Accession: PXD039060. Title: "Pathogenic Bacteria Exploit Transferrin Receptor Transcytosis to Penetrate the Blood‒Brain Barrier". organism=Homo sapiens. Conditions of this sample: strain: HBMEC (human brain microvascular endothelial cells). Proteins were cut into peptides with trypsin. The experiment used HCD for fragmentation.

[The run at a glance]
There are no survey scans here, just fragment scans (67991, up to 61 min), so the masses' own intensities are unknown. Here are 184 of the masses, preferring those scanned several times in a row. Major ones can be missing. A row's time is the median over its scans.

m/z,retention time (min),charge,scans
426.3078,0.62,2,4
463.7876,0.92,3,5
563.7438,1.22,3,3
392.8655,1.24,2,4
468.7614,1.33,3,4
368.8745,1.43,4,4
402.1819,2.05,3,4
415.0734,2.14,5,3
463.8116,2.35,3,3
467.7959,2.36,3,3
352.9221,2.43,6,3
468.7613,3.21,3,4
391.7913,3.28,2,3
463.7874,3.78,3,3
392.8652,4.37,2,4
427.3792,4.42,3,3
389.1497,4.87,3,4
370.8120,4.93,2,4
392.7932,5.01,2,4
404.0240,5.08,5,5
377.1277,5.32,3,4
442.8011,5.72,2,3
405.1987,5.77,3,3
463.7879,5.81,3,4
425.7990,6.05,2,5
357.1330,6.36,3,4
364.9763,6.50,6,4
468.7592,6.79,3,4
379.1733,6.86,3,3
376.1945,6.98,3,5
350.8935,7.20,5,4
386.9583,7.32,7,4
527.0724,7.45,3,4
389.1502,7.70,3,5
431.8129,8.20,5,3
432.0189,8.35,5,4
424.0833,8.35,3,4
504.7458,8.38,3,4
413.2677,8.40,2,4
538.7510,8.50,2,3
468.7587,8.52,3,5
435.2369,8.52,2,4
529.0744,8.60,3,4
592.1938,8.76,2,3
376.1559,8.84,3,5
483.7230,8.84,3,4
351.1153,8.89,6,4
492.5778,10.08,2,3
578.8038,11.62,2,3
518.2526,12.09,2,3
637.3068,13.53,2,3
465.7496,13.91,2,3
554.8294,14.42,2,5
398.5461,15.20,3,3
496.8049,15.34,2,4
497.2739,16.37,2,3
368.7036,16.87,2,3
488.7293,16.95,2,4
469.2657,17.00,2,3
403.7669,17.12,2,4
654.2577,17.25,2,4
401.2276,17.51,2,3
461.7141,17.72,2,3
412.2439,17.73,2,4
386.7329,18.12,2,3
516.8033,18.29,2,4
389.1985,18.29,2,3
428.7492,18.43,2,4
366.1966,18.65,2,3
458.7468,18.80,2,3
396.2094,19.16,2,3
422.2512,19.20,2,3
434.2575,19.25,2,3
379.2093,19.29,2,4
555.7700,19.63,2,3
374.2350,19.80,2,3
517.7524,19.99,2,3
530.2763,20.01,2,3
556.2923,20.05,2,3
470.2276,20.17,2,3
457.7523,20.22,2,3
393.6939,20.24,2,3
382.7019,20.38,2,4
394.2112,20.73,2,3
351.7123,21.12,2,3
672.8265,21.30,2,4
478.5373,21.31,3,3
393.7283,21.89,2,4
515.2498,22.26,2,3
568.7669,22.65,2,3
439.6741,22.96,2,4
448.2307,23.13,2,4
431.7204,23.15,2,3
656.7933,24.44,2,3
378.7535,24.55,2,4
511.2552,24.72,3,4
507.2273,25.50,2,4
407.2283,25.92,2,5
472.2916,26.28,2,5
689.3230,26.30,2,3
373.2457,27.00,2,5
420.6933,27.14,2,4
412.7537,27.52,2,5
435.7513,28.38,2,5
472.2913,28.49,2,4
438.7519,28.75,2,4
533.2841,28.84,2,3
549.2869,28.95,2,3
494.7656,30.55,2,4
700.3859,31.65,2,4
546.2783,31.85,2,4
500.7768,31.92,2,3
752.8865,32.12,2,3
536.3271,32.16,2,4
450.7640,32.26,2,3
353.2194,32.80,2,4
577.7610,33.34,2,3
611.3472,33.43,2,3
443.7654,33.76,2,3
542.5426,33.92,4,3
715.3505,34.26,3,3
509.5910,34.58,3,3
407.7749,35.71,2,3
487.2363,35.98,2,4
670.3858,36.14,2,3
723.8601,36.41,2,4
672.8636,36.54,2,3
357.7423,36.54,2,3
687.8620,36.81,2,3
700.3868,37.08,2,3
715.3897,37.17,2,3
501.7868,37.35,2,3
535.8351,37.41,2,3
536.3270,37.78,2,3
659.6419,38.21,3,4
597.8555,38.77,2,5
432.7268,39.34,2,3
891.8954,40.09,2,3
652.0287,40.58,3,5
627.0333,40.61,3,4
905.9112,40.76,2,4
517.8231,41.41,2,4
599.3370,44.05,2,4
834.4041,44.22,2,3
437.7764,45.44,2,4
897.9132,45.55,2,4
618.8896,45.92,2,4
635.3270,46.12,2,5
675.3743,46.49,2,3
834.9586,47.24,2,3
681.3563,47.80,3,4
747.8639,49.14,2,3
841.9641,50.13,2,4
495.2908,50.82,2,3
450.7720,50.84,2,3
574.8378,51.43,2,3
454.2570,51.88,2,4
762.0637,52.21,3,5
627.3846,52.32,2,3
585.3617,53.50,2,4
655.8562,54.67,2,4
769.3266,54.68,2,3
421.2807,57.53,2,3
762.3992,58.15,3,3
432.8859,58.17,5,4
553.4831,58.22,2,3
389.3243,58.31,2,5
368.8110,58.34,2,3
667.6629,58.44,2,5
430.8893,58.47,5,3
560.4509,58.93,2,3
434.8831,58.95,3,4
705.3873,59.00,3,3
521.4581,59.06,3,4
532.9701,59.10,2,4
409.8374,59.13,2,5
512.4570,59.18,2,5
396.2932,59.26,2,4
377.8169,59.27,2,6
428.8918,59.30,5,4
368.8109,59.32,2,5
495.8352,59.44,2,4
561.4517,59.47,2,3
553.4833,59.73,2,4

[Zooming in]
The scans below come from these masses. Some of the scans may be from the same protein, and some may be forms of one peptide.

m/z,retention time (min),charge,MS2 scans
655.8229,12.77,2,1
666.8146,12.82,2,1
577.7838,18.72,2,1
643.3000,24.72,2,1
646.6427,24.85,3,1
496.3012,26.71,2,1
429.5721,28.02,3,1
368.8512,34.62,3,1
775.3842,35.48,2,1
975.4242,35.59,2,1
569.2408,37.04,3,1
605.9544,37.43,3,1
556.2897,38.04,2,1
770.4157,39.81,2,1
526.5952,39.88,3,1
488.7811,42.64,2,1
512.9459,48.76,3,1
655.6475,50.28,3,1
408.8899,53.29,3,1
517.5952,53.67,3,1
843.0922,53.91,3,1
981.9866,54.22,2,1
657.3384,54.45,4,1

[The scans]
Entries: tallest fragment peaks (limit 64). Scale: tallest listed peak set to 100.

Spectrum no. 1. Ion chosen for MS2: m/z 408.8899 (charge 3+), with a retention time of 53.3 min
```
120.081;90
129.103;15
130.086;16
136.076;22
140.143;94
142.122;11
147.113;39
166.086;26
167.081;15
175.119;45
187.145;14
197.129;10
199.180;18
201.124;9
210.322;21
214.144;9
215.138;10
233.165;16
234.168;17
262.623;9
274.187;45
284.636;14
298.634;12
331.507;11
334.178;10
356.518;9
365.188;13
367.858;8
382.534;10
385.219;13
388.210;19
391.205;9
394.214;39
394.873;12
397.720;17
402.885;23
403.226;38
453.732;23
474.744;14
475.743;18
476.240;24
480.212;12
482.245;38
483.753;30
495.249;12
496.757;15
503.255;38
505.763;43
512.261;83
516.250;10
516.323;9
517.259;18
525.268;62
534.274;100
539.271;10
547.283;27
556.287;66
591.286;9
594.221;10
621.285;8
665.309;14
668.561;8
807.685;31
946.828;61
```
ID: LTTLELLEVR and a calcium ion in place of two protons (+37.947 Da), position not fixed by the fragments
ID confidence: very likely, 90%
From: Spectrin beta chain, non-erythrocytic 1 (SPTBN1, Q01082)
Interpreted peaks:
556.29 → y9^2
274.19 → y2
175.12 → y1
505.76 → y8^2
403.23 → y3
547.28 → y9-H2O^2
402.89 → p-H2O^3
496.76 → y8-H2O^2
187.15 → a2
385.22 → y3-H2O
215.14 → b2
197.13 → b2-H2O
516.32 → y4

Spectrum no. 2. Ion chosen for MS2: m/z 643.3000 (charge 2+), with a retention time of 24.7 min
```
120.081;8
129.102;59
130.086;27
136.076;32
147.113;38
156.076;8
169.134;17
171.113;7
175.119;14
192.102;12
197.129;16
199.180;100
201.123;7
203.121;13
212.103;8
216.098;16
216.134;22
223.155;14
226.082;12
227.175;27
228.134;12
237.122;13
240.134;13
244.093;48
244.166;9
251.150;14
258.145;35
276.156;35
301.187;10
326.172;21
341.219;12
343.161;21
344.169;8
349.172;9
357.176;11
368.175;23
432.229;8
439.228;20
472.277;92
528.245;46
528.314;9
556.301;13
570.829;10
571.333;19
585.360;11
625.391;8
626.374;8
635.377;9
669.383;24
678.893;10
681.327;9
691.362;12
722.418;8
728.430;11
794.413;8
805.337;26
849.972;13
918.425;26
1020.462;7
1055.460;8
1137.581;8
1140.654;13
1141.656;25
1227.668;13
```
ID: MVHIDEEMGPK
ID confidence: near certain, 99%
From: Activity-dependent neuroprotector homeobox protein (ADNP, Q9H2P0)
Interpreted peaks:
129.10 → y1-H2O
528.25 → y9^2
147.11 → y1
130.09 → y1-NH3
918.43 → y8
805.34 → y7
368.18 → b3
203.12 → a2
301.19 → y3
244.17 → y2
432.23 → y4

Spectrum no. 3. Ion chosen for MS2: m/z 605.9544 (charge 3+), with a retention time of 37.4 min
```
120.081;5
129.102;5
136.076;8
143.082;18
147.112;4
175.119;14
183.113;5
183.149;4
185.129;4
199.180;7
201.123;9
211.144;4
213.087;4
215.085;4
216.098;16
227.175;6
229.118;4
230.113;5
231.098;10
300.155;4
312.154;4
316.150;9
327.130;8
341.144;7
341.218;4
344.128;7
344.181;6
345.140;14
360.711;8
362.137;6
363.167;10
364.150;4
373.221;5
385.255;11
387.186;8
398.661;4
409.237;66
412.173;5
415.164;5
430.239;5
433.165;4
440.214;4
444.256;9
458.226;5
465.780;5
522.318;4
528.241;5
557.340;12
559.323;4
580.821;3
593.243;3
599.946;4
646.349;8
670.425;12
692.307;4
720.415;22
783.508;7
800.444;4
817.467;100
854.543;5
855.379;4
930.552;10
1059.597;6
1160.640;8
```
ID: SQNIVTDSSSLSAEAIR plus a calcium ion in place of two protons (+37.947 Da), site not determined
ID confidence: toss-up, 40%
From: Spectrin beta chain, non-erythrocytic 1 (SPTBN1, Q01082), if the peptide is right
Interpreted peaks:
216.10 → b2
175.12 → y1
646.35 → y6
599.95 → p-H2O^3
559.32 → y5

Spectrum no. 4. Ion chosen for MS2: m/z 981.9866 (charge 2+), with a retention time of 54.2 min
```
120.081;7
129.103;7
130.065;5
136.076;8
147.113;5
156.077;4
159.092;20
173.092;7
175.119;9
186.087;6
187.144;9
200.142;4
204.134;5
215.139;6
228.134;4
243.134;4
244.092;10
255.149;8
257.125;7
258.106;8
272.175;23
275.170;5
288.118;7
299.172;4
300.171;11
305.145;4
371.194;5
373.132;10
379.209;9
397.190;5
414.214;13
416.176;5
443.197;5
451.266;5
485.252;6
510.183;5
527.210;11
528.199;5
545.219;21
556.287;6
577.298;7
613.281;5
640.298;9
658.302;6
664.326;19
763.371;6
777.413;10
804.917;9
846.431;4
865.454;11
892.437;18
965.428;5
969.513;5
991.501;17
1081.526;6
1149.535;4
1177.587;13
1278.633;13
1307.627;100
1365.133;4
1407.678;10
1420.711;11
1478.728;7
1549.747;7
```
ID: WLNAAETWVDISSNTAGK
ID confidence: near certain, 99%
From: Neutral alpha-glucosidase AB (GANAB, Q14697)
Interpreted peaks:
272.18 → a2
159.09 → immonium W
664.33 → y7
892.44 → y9
991.50 → y10
1177.59 → y11
1278.63 → y12
414.21 → b3
300.17 → b2
777.41 → y8
1407.68 → y13
1478.73 → y14
1549.75 → y15
257.13 → internal NAA
577.30 → y6
129.10 → y1-H2O
485.25 → b4
556.29 → b5
275.17 → y3
147.11 → y1
204.13 → y2
397.19 → b3-NH3
299.17 → internal LNA

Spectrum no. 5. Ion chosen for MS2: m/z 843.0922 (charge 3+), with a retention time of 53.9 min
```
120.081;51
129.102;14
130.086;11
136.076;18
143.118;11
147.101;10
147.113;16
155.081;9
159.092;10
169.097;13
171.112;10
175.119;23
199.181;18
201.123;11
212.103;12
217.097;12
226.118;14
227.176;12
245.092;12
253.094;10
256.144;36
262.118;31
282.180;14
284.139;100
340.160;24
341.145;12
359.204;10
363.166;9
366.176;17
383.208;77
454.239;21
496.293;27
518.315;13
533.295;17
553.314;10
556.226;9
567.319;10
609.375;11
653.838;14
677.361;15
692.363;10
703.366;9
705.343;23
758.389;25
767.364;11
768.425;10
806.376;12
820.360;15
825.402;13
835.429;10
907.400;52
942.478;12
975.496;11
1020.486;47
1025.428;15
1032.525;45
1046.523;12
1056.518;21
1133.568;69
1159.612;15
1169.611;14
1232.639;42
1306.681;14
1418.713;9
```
ID: FNTTPDDLDLHVIYDVSHNIAK
ID confidence: very likely, 90%
From: RNA-splicing ligase RtcB homolog (RTCB, Q9Y3I0)
Interpreted peaks:
1133.57 → y20^2
120.08 → immonium F
1032.53 → y18^2
262.12 → b2
136.08 → immonium Y
366.18 → internal DLH
147.11 → y1
1159.61 → y10
129.10 → y1-H2O
245.09 → b2-NH3
1046.52 → y9
201.12 → y2-NH3
130.09 → y1-NH3
556.23 → internal PDDLD
363.17 → b3

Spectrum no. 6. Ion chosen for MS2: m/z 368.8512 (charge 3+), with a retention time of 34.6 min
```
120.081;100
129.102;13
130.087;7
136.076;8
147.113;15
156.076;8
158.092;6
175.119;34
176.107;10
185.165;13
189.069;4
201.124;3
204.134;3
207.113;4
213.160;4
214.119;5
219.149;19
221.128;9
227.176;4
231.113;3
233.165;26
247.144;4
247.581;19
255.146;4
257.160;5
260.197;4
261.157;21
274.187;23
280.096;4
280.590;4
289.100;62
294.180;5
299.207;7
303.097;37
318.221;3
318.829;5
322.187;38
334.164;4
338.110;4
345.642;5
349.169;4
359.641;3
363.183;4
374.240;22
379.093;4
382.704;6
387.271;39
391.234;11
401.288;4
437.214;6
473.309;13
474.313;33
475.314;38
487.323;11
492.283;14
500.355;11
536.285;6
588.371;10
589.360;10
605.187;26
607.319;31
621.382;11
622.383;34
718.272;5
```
ID: NPEPELLVR, carrying a calcium ion in place of two protons (+37.947 Da) at an undetermined site
ID confidence: very likely, 90%
From: Neutral alpha-glucosidase AB (GANAB, Q14697)
Interpreted peaks:
387.27 → y3
175.12 → y1
605.19 → b5
274.19 → y2
500.36 → y4
158.09 → y1-NH3
257.16 → y2-NH3
718.27 → b6
379.09 → b3

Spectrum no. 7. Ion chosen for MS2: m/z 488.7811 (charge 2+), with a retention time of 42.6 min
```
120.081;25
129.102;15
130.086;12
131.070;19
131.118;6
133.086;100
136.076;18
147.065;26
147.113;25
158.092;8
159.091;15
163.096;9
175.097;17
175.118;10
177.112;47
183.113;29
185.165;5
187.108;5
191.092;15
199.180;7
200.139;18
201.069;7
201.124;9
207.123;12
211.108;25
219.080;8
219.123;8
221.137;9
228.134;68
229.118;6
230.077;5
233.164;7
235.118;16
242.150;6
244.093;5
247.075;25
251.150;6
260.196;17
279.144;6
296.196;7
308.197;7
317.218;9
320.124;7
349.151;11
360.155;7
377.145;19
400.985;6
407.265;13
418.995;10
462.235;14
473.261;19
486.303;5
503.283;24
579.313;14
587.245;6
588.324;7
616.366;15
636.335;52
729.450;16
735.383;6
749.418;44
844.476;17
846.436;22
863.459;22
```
ID: LNLGGDFIK
ID confidence: very likely, 90%
From: Protein YIPF4 (YIPF4, Q9BSR8)
Interpreted peaks:
228.13 → b2
636.34 → y6
749.42 → y7
211.11 → b2-NH3
120.08 → immonium F
147.11 → y1
846.44 → y8-NH3
863.46 → y8
377.15 → internal GGDF
200.14 → a2
260.20 → y2
129.10 → y1-H2O
579.31 → y5
407.27 → y3
130.09 → y1-NH3
320.12 → internal GDF
230.08 → internal GGD

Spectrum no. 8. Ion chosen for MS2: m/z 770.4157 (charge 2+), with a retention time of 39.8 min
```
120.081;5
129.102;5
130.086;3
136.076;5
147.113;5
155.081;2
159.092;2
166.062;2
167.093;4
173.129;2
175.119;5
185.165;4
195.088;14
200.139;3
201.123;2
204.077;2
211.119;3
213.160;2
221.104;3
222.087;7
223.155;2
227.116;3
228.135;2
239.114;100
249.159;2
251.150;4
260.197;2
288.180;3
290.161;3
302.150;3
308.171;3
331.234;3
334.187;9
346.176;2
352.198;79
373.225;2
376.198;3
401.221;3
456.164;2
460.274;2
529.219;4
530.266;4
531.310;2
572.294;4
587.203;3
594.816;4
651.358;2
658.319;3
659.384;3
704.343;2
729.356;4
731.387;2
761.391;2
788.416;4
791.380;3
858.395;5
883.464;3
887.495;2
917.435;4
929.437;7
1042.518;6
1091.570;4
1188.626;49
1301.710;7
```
ID: THLPGFVEQAEALK
ID confidence: near certain, 99%
From: Peroxiredoxin-5, mitochondrial (PRDX5, P30044)
Interpreted peaks:
239.11 → b2
352.20 → b3
1188.63 → y11
334.19 → b3-H2O
1301.71 → y12
129.10 → y1-H2O
147.11 → y1
120.08 → immonium F
788.42 → y7
1091.57 → y10
251.15 → internal HL
594.82 → y11^2
221.10 → b2-H2O
658.32 → internal PGFVEQ
211.12 → a2
401.22 → internal PGFV
130.09 → y1-NH3
331.23 → y3
302.15 → internal PGF
260.20 → y2
651.36 → y12^2
531.31 → y5
155.08 → internal PG
223.16 → internal HL-CO
460.27 → y4

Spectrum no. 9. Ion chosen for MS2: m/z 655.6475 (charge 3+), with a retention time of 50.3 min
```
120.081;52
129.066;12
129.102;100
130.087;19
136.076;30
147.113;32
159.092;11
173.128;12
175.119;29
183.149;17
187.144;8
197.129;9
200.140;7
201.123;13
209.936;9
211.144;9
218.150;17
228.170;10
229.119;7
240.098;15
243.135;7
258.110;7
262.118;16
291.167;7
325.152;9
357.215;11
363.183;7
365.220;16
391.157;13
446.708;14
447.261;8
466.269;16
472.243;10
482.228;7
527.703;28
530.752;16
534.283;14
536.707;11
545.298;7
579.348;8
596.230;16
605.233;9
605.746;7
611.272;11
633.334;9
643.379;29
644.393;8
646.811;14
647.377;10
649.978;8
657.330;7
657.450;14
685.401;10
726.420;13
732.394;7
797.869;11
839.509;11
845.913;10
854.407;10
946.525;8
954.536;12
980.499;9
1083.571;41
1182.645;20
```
ID: EQLAQAMFDHIPVGVGSK + a calcium ion in place of two protons (+37.947 Da) (site open)
ID confidence: toss-up, 40%
From: RNA-splicing ligase RtcB homolog (RTCB, Q9Y3I0), if the peptide is right
Interpreted peaks:
129.10 → y1-H2O
120.08 → immonium F
147.11 → y1
643.38 → y7
130.09 → y1-NH3
596.23 → b10-H2O^2
240.10 → b2-H2O
797.87 → y15^2
845.91 → y16-NH3^2
854.41 → y16^2
605.23 → b10^2
649.98 → p-NH3^3
447.26 → y5
258.11 → b2
291.17 → y3

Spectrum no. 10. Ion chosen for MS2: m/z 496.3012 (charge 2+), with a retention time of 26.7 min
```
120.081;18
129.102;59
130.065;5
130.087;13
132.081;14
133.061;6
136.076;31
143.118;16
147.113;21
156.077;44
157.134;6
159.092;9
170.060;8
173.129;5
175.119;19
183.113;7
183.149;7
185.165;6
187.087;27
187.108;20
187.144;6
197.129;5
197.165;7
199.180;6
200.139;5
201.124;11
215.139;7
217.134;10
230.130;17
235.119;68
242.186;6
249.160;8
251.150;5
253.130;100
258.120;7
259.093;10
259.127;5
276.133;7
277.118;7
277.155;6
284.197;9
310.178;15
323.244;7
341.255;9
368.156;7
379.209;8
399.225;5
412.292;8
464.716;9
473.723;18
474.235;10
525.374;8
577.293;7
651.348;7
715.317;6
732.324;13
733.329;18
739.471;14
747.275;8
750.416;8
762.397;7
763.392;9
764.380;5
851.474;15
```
ID: KLVAIVDPH
ID confidence: near certain, 99%
From: Neutral alpha-glucosidase AB (GANAB, Q14697)
Interpreted peaks:
253.13 → y2
235.12 → y2-H2O
156.08 → y1
739.47 → b7
284.20 → internal LVA
341.26 → b3
412.29 → b4
750.42 → y7
525.37 → b5
651.35 → y6
323.24 → b3-H2O
368.16 → y3
242.19 → b2
399.23 → internal AIVD

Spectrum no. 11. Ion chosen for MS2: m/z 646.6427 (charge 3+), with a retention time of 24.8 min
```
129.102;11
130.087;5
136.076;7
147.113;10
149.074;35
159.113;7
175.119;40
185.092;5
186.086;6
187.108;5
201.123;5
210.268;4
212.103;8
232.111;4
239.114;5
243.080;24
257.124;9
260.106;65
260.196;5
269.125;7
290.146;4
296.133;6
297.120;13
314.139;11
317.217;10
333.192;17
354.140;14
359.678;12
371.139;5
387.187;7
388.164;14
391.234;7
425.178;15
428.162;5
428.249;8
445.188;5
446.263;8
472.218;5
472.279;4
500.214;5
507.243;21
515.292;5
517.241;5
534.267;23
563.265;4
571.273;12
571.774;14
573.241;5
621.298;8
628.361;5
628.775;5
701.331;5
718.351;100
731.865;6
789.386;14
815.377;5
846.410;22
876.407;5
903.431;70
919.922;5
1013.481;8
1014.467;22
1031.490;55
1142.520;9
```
ID: VSSSDVGHDEYSTQSLVK
ID confidence: likely, 80%
From: Spectrin beta chain, non-erythrocytic 1 (SPTBN1, Q01082), if the peptide is right
Interpreted peaks:
129.10 → y1-H2O
147.11 → y1
136.08 → immonium Y
159.11 → a2
731.87 → y13^2
187.11 → b2
876.41 → y16^2
919.92 → y17^2
130.09 → y1-NH3

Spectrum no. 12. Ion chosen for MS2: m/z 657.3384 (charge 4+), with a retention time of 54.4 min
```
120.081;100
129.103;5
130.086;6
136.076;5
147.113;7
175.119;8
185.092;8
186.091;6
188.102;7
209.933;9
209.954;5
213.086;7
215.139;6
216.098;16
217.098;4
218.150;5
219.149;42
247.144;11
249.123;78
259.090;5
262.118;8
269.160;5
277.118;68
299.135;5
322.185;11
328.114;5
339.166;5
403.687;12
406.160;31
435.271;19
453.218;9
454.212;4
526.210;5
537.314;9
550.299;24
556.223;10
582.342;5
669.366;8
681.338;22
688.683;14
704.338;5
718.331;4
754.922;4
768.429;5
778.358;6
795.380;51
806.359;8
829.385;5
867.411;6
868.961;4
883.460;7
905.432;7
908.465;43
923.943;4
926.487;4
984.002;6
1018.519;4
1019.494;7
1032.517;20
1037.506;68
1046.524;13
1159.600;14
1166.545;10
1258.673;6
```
Against scan 5, this peptide measures about 99.07 Da heavier. The peaks in common include that scan's y1, y9, y10 and y18^2.
ID: VFNTTPDDLDLHVIYDVSHNIAK
ID confidence: near certain, 99%
From: RNA-splicing ligase RtcB homolog (RTCB, Q9Y3I0)
Interpreted peaks:
120.08 → immonium F
219.15 → a2
1032.52 → y18^2
688.68 → y18^3
1159.60 → y10
1046.52 → y9
247.14 → b2
556.22 → internal PDDLD
669.37 → y6
883.46 → y8
147.11 → y1
130.09 → y1-NH3
1258.67 → y11
984.00 → y17^2
129.10 → y1-H2O
218.15 → y2
768.43 → y7
136.08 → immonium Y
328.11 → internal PDD
582.34 → y5
868.96 → y15^2
754.92 → y13^2
926.49 → y16^2
Probable co-eluting peptide: FEELNMDLFR [z=2] - y1 175.12, b2 277.12, y2 322.19, b3 406.16, y3 435.27, y4 550.30, y5 681.34, y6 795.38, y7 908.47, y8 1037.51, y9 1166.55

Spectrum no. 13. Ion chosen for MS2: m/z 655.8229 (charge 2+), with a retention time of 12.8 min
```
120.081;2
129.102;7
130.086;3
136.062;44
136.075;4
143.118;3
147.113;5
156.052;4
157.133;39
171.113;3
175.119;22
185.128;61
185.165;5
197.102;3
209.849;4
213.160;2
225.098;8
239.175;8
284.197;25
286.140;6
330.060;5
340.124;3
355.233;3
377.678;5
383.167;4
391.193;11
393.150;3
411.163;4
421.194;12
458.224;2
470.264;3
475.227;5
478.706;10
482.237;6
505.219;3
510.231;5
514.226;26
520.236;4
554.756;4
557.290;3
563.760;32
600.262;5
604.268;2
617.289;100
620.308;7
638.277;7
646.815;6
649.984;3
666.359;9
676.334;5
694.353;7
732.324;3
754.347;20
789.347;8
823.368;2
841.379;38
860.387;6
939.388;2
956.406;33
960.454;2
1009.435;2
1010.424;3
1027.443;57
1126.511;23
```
ID: ALVADSHPESER
ID confidence: near certain, 99%
From: Spectrin beta chain, non-erythrocytic 1 (SPTBN1, Q01082)
Interpreted peaks:
617.29 → y5
185.13 → b2
1027.44 → y9
157.13 → a2
841.38 → y7
956.41 → y8
563.76 → y10^2
514.23 → y9^2
284.20 → b3
1126.51 → y10
175.12 → y1
754.35 → y6
421.19 → y7^2
391.19 → y3
478.71 → y8^2
666.36 → a7
225.10 → internal SH
620.31 → y11^2
694.35 → b7
286.14 → internal VAD
646.82 → p-H2O^2
600.26 → y5-NH3
377.68 → y6^2
185.17 → internal LV-CO
411.16 → internal ADSH
554.76 → y10-H2O^2
520.24 → y4
355.23 → b4
171.11 → internal VA
1010.42 → y9-NH3
143.12 → internal VA-CO
557.29 → b6
197.10 → internal SH-CO
470.26 → b5
505.22 → y9-H2O^2
340.12 → internal DSH
1009.44 → y9-H2O
213.16 → internal LV
939.39 → y8-NH3
823.37 → y7-H2O

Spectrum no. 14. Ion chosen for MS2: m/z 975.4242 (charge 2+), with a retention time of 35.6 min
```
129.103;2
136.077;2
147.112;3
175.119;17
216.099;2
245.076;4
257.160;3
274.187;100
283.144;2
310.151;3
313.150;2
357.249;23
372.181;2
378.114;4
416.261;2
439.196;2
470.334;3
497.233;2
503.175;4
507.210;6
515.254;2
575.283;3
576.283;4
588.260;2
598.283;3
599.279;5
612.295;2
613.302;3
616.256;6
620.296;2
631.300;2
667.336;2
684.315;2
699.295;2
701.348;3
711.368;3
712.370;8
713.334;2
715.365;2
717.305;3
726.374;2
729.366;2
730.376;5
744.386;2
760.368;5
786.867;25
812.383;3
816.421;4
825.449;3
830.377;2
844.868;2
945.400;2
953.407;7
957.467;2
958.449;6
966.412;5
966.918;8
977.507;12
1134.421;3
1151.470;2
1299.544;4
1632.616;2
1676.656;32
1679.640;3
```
ID: MMDYLQGSGETPQTDVR and a sodium ion in place of a proton (+21.982 Da), position not fixed by the fragments
ID confidence: long shot, 25%
From: Neutral alpha-glucosidase AB (GANAB, Q14697), if the peptide is right
Interpreted peaks:
274.19 → y2
1676.66 → b15
786.87 → y14^2
175.12 → y1
966.92 → p-H2O^2+i
966.41 → p-H2O^2
816.42 → y7
378.11 → b3
245.08 → b2-H2O
257.16 → y2-NH3
1134.42 → b10
136.08 → immonium Y

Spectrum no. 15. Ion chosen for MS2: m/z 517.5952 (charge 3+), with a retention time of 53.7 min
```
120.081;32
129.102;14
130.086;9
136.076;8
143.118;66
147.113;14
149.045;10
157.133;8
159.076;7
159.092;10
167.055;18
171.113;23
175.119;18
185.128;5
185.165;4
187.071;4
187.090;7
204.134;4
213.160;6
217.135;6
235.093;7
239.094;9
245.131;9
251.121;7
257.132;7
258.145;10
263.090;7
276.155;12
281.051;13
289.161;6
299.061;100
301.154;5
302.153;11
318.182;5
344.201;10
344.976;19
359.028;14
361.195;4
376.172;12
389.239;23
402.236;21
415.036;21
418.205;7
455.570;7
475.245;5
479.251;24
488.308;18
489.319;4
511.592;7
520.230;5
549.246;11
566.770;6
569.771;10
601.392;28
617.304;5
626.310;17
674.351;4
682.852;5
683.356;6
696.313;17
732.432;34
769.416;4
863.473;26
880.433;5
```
ID: GLASGDVAAIFMENR
ID confidence: near certain, 99%
From: Long-chain fatty acid transport protein 4 (SLC27A4, Q6P1M0)
Interpreted peaks:
143.12 → a2
120.08 → immonium F
171.11 → b2
175.12 → y1
696.31 → y5
549.25 → y4
418.21 → y3
511.59 → p-H2O^3
289.16 → y2
880.43 → y7

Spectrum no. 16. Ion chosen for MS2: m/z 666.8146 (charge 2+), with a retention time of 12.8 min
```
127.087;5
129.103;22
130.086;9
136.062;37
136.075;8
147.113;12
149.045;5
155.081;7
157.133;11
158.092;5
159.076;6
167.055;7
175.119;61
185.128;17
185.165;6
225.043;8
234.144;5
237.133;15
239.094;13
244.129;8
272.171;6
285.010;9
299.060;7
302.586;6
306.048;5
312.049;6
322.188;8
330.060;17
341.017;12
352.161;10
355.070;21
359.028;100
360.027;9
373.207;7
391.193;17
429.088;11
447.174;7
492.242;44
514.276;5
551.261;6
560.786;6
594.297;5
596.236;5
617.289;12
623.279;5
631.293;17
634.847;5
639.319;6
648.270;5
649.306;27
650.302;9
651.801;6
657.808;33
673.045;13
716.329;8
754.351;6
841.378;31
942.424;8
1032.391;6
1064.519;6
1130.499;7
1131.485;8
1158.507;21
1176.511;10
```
Against scan 13, this peptide measures about 21.98 Da heavier. Shared peaks include scan 13's b2, y1, y3, y5, y6 and y7. Moved by the same mass, divided by the ion's charge: that scan's b5 to 492.24, b7 to 716.33, y11^2 to 631.29.
ID: ALVADSHPESER and a sodium ion in place of a proton (+21.982 Da), position not fixed by the fragments
ID confidence: very likely, 90%
From: Spectrin beta chain, non-erythrocytic 1 (SPTBN1, Q01082)
Interpreted peaks:
175.12 → y1
492.24 → b5
657.81 → p-H2O^2
841.38 → y7
1158.51 → b11
391.19 → y3
631.29 → y11^2
185.13 → b2
617.29 → y5
157.13 → a2
942.42 → b9
716.33 → b7
1130.50 → a11
1032.39 → y9-NH3
754.35 → y6
158.09 → y1-NH3

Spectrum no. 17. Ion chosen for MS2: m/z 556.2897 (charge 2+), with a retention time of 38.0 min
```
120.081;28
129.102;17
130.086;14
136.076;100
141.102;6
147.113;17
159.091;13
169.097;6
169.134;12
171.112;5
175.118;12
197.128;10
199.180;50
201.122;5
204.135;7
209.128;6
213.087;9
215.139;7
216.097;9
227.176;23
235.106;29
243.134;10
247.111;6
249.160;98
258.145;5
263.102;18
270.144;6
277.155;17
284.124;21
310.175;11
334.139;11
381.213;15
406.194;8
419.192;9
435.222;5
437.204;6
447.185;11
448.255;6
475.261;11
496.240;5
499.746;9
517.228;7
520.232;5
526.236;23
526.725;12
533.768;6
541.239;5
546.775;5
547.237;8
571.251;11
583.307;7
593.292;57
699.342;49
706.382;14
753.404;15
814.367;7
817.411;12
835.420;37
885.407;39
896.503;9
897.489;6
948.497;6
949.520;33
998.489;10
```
ID: YLEIDLSMK
ID confidence: very likely, 85%
Interpreted peaks:
136.08 → immonium Y
249.16 → a2
593.29 → y5
835.42 → y7
277.16 → b2
129.10 → y1-H2O
147.11 → y1
130.09 → y1-NH3
706.38 → y6
817.41 → y7-H2O
406.19 → b3
948.50 → y8

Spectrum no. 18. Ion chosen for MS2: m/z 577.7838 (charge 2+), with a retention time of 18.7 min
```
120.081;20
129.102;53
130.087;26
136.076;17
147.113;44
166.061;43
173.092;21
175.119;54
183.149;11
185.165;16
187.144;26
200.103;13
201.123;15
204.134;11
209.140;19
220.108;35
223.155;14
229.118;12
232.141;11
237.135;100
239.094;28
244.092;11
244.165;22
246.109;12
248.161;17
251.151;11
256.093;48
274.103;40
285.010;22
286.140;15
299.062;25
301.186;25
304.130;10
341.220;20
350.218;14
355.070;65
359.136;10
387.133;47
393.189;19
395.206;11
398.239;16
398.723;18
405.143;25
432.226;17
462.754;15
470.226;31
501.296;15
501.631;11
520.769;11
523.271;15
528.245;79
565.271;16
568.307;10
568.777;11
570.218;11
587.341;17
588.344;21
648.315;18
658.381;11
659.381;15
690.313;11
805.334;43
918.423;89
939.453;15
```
Against scan 2, the neutral mass is about 131.03 Da lighter. Recurring here: that scan's y1, y2, y3, y4, y7, y8 and y9^2.
ID: VHIDEEMGPK
ID confidence: near certain, 99%
From: Activity-dependent neuroprotector homeobox protein (ADNP, Q9H2P0)
Interpreted peaks:
237.14 → b2
918.42 → y8
528.25 → y9^2
129.10 → y1-H2O
147.11 → y1
805.33 → y7
130.09 → y1-NH3
301.19 → y3
244.17 → y2
209.14 → a2
432.23 → y4
350.22 → b3
568.78 → p-H2O^2
690.31 → y6

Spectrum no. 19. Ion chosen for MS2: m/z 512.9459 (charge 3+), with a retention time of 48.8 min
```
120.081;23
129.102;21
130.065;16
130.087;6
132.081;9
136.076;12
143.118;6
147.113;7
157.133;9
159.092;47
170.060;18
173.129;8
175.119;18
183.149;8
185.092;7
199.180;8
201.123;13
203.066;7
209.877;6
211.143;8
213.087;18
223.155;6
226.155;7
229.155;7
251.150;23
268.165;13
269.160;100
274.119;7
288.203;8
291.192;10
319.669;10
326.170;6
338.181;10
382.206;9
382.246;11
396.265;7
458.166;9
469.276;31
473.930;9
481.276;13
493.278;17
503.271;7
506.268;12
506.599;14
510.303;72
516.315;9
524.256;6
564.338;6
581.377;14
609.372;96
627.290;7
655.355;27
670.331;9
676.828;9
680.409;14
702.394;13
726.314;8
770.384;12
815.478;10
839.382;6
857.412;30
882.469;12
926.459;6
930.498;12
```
ID: KPGINVASDWSIHL
ID confidence: near certain, 99%
From: Neutral alpha-glucosidase AB (GANAB, Q14697)
Interpreted peaks:
269.16 → y2
609.37 → b6
510.30 → b5
159.09 → immonium W
469.28 → y4
857.41 → y7
655.36 → y5
251.15 → y2-H2O
493.28 → b5-NH3
581.38 → a6
680.41 → b7
201.12 → internal SI
481.28 → internal PGINV
268.17 → internal PGI
882.47 → b9
770.38 → y6
382.25 → y3
338.18 → internal SIH
382.21 → internal PGIN
173.13 → internal SI-CO
203.07 → internal SD
226.16 → b2
396.27 → b4
274.12 → internal WS

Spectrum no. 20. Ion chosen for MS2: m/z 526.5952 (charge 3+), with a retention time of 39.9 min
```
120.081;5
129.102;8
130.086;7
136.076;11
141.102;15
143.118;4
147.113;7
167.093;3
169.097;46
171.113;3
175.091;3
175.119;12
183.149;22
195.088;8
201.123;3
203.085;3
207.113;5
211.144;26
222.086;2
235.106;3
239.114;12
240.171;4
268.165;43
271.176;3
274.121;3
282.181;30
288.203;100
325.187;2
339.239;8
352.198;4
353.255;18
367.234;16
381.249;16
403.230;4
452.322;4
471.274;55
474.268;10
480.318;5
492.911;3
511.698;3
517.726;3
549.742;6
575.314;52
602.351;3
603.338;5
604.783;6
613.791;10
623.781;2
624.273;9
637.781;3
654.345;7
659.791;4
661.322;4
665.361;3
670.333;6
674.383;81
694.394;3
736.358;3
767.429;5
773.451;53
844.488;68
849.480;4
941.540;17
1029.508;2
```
ID: THLPGFVEQAEALK with a calcium ion in place of two protons (+37.947 Da); the site is not settled
ID confidence: long shot, 25%
From: Peroxiredoxin-5, mitochondrial (PRDX5, P30044), if the peptide is right
Interpreted peaks:
239.11 → b2
613.79 → y11^2
624.27 → b11^2
129.10 → y1-H2O
147.11 → y1
130.09 → y1-NH3
670.33 → y12^2
604.78 → y11-H2O^2
120.08 → immonium F
352.20 → b3
661.32 → y12-H2O^2
659.79 → b12^2
492.91 → y13^3

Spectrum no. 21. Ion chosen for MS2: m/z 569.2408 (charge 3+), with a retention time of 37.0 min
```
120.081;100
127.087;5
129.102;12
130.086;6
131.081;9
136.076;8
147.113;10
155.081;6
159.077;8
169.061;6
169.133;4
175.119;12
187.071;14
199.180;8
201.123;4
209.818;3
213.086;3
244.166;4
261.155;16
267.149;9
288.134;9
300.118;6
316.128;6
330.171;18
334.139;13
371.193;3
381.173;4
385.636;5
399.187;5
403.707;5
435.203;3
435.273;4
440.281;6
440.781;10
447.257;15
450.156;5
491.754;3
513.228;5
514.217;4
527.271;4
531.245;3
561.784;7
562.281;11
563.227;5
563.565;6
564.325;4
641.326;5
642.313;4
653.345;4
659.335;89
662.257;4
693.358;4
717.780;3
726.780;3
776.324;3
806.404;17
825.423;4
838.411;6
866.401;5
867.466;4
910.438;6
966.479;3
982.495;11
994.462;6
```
ID: GPVEGYEENEEFLR and a calcium ion in place of two protons (+37.947 Da), position not fixed by the fragments
ID confidence: likely, 65%
From: Multifunctional methyltransferase subunit TRM112-like protein (TRMT112, Q9UI30), if the peptide is right
Interpreted peaks:
120.08 → immonium F
175.12 → y1
136.08 → immonium Y
563.57 → p-NH3^3
155.08 → b2
127.09 → a2
563.23 → p-H2O^3
435.27 → y3
693.36 → y5
662.26 → y10^2
564.33 → y4
717.78 → y11-H2O^2
726.78 → y11^2
776.32 → y12^2

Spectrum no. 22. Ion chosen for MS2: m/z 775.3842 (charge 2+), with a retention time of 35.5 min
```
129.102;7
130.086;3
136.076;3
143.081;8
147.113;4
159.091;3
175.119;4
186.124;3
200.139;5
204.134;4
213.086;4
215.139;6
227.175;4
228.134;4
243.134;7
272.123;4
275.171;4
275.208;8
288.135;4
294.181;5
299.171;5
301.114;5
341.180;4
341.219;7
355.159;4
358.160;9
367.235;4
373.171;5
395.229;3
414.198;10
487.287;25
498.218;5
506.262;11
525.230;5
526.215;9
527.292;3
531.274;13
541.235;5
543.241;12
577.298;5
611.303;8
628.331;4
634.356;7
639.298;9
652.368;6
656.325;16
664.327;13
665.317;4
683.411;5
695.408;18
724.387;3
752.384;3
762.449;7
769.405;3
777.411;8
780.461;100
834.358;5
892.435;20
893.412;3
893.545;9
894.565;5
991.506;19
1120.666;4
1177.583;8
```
Compared with scan 4, the neutral mass is about 413.20 Da lighter. Recurring here: scan 4's y2, y3, y6, y7, y8, y9, y10 and y11. Shifted by that mass: scan 4's b5 to 143.08 (b2 here).
ID: AAETWVDISSNTAGK
ID confidence: near certain, 99%
From: Neutral alpha-glucosidase AB (GANAB, Q14697)
Interpreted peaks:
892.44 → y9
991.51 → y10
664.33 → y7
1177.58 → y11
777.41 → y8
143.08 → b2
129.10 → y1-H2O
541.24 → b5-H2O
373.17 → b4
577.30 → y6
272.12 → b3
204.13 → y2
147.11 → y1
355.16 → b4-H2O
275.17 → y3
159.09 → immonium W
186.12 → y2-H2O
130.09 → y1-NH3

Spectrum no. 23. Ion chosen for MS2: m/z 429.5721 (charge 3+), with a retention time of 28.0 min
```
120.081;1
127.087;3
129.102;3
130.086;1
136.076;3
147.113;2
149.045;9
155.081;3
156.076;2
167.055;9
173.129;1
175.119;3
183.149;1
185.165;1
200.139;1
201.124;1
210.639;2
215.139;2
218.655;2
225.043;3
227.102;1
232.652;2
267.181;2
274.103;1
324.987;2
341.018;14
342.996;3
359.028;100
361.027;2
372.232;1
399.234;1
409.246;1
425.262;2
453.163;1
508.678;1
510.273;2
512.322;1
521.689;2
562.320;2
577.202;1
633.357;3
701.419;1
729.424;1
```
ID: GPISDALAHHLR
ID confidence: very likely, 90%
From: Activity-dependent neuroprotector homeobox protein (ADNP, Q9H2P0)
Interpreted peaks:
175.12 → y1
155.08 → b2
633.36 → y5
127.09 → a2
510.27 → y9^2
562.32 → y4
425.26 → y3
409.25 → y7^2

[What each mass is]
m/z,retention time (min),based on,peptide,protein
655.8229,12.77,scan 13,ALVADSHPESER,SPTBN1
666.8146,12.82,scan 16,ALVADSHPESER with a sodium ion in place of a proton (+21.982 Da); the site is not settled,SPTBN1
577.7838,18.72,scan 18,VHIDEEMGPK,ADNP
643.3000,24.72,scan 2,MVHIDEEMGPK,ADNP
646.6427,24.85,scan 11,VSSSDVGHDEYSTQSLVK (uncertain),"SPTBN1, if the peptide is right"
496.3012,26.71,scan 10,KLVAIVDPH,GANAB
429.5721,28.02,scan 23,GPISDALAHHLR,ADNP
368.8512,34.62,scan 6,"NPEPELLVR plus a calcium ion in place of two protons (+37.947 Da), site not determined",GANAB
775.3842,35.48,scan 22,AAETWVDISSNTAGK,GANAB
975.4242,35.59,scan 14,"MMDYLQGSGETPQTDVR and a sodium ion in place of a proton (+21.982 Da), position not fixed by the fragments (only a guess)","GANAB, if the peptide is right"
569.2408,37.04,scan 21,GPVEGYEENEEFLR + a calcium ion in place of two protons (+37.947 Da) (site open) (uncertain),"TRMT112, if the peptide is right"
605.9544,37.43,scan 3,"SQNIVTDSSSLSAEAIR and a calcium ion in place of two protons (+37.947 Da), position not fixed by the fragments (only a guess)","SPTBN1, if the peptide is right"
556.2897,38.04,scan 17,YLEIDLSMK,-
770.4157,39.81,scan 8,THLPGFVEQAEALK,PRDX5
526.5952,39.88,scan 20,THLPGFVEQAEALK + a calcium ion in place of two protons (+37.947 Da) (site open) (only a guess),"PRDX5, if the peptide is right"
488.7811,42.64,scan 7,LNLGGDFIK,YIPF4
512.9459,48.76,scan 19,KPGINVASDWSIHL,GANAB
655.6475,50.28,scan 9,EQLAQAMFDHIPVGVGSK with a calcium ion in place of two protons (+37.947 Da); the site is not settled (only a guess),"RTCB, if the peptide is right"
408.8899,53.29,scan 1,LTTLELLEVR with a calcium ion in place of two protons (+37.947 Da) (unlocalised),SPTBN1
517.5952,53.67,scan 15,GLASGDVAAIFMENR,SLC27A4
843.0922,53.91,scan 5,FNTTPDDLDLHVIYDVSHNIAK,RTCB
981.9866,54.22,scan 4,WLNAAETWVDISSNTAGK,GANAB
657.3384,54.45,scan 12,VFNTTPDDLDLHVIYDVSHNIAK,RTCB

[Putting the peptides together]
- Scans 1, 13 and 16: 2 peptides of Spectrin beta chain, non-erythrocytic 1 (SPTBN1, Q01082). These scans cover residues 1657-1668 and 2079-2088 of its 2364 residues. Scans 3 and 11 may belong here too.
- Scans 2, 18 and 23: 3 peptides of Activity-dependent neuroprotector homeobox protein (ADNP, Q9H2P0). These scans cover residues 533-543 and 633-644 of its 1102 residues.
- Scans 4, 6, 10, 19 and 22: 5 peptides of Neutral alpha-glucosidase AB (GANAB, Q14697). These scans cover residues 315-332, 462-470, 654-662 and 930-943 of its 944 residues. Scan 14 may belong here too.
- Scans 5 and 12: 2 peptides of RNA-splicing ligase RtcB homolog (RTCB, Q9Y3I0). These scans cover residues 335-357 of its 505 residues. Scan 9 may belong here too.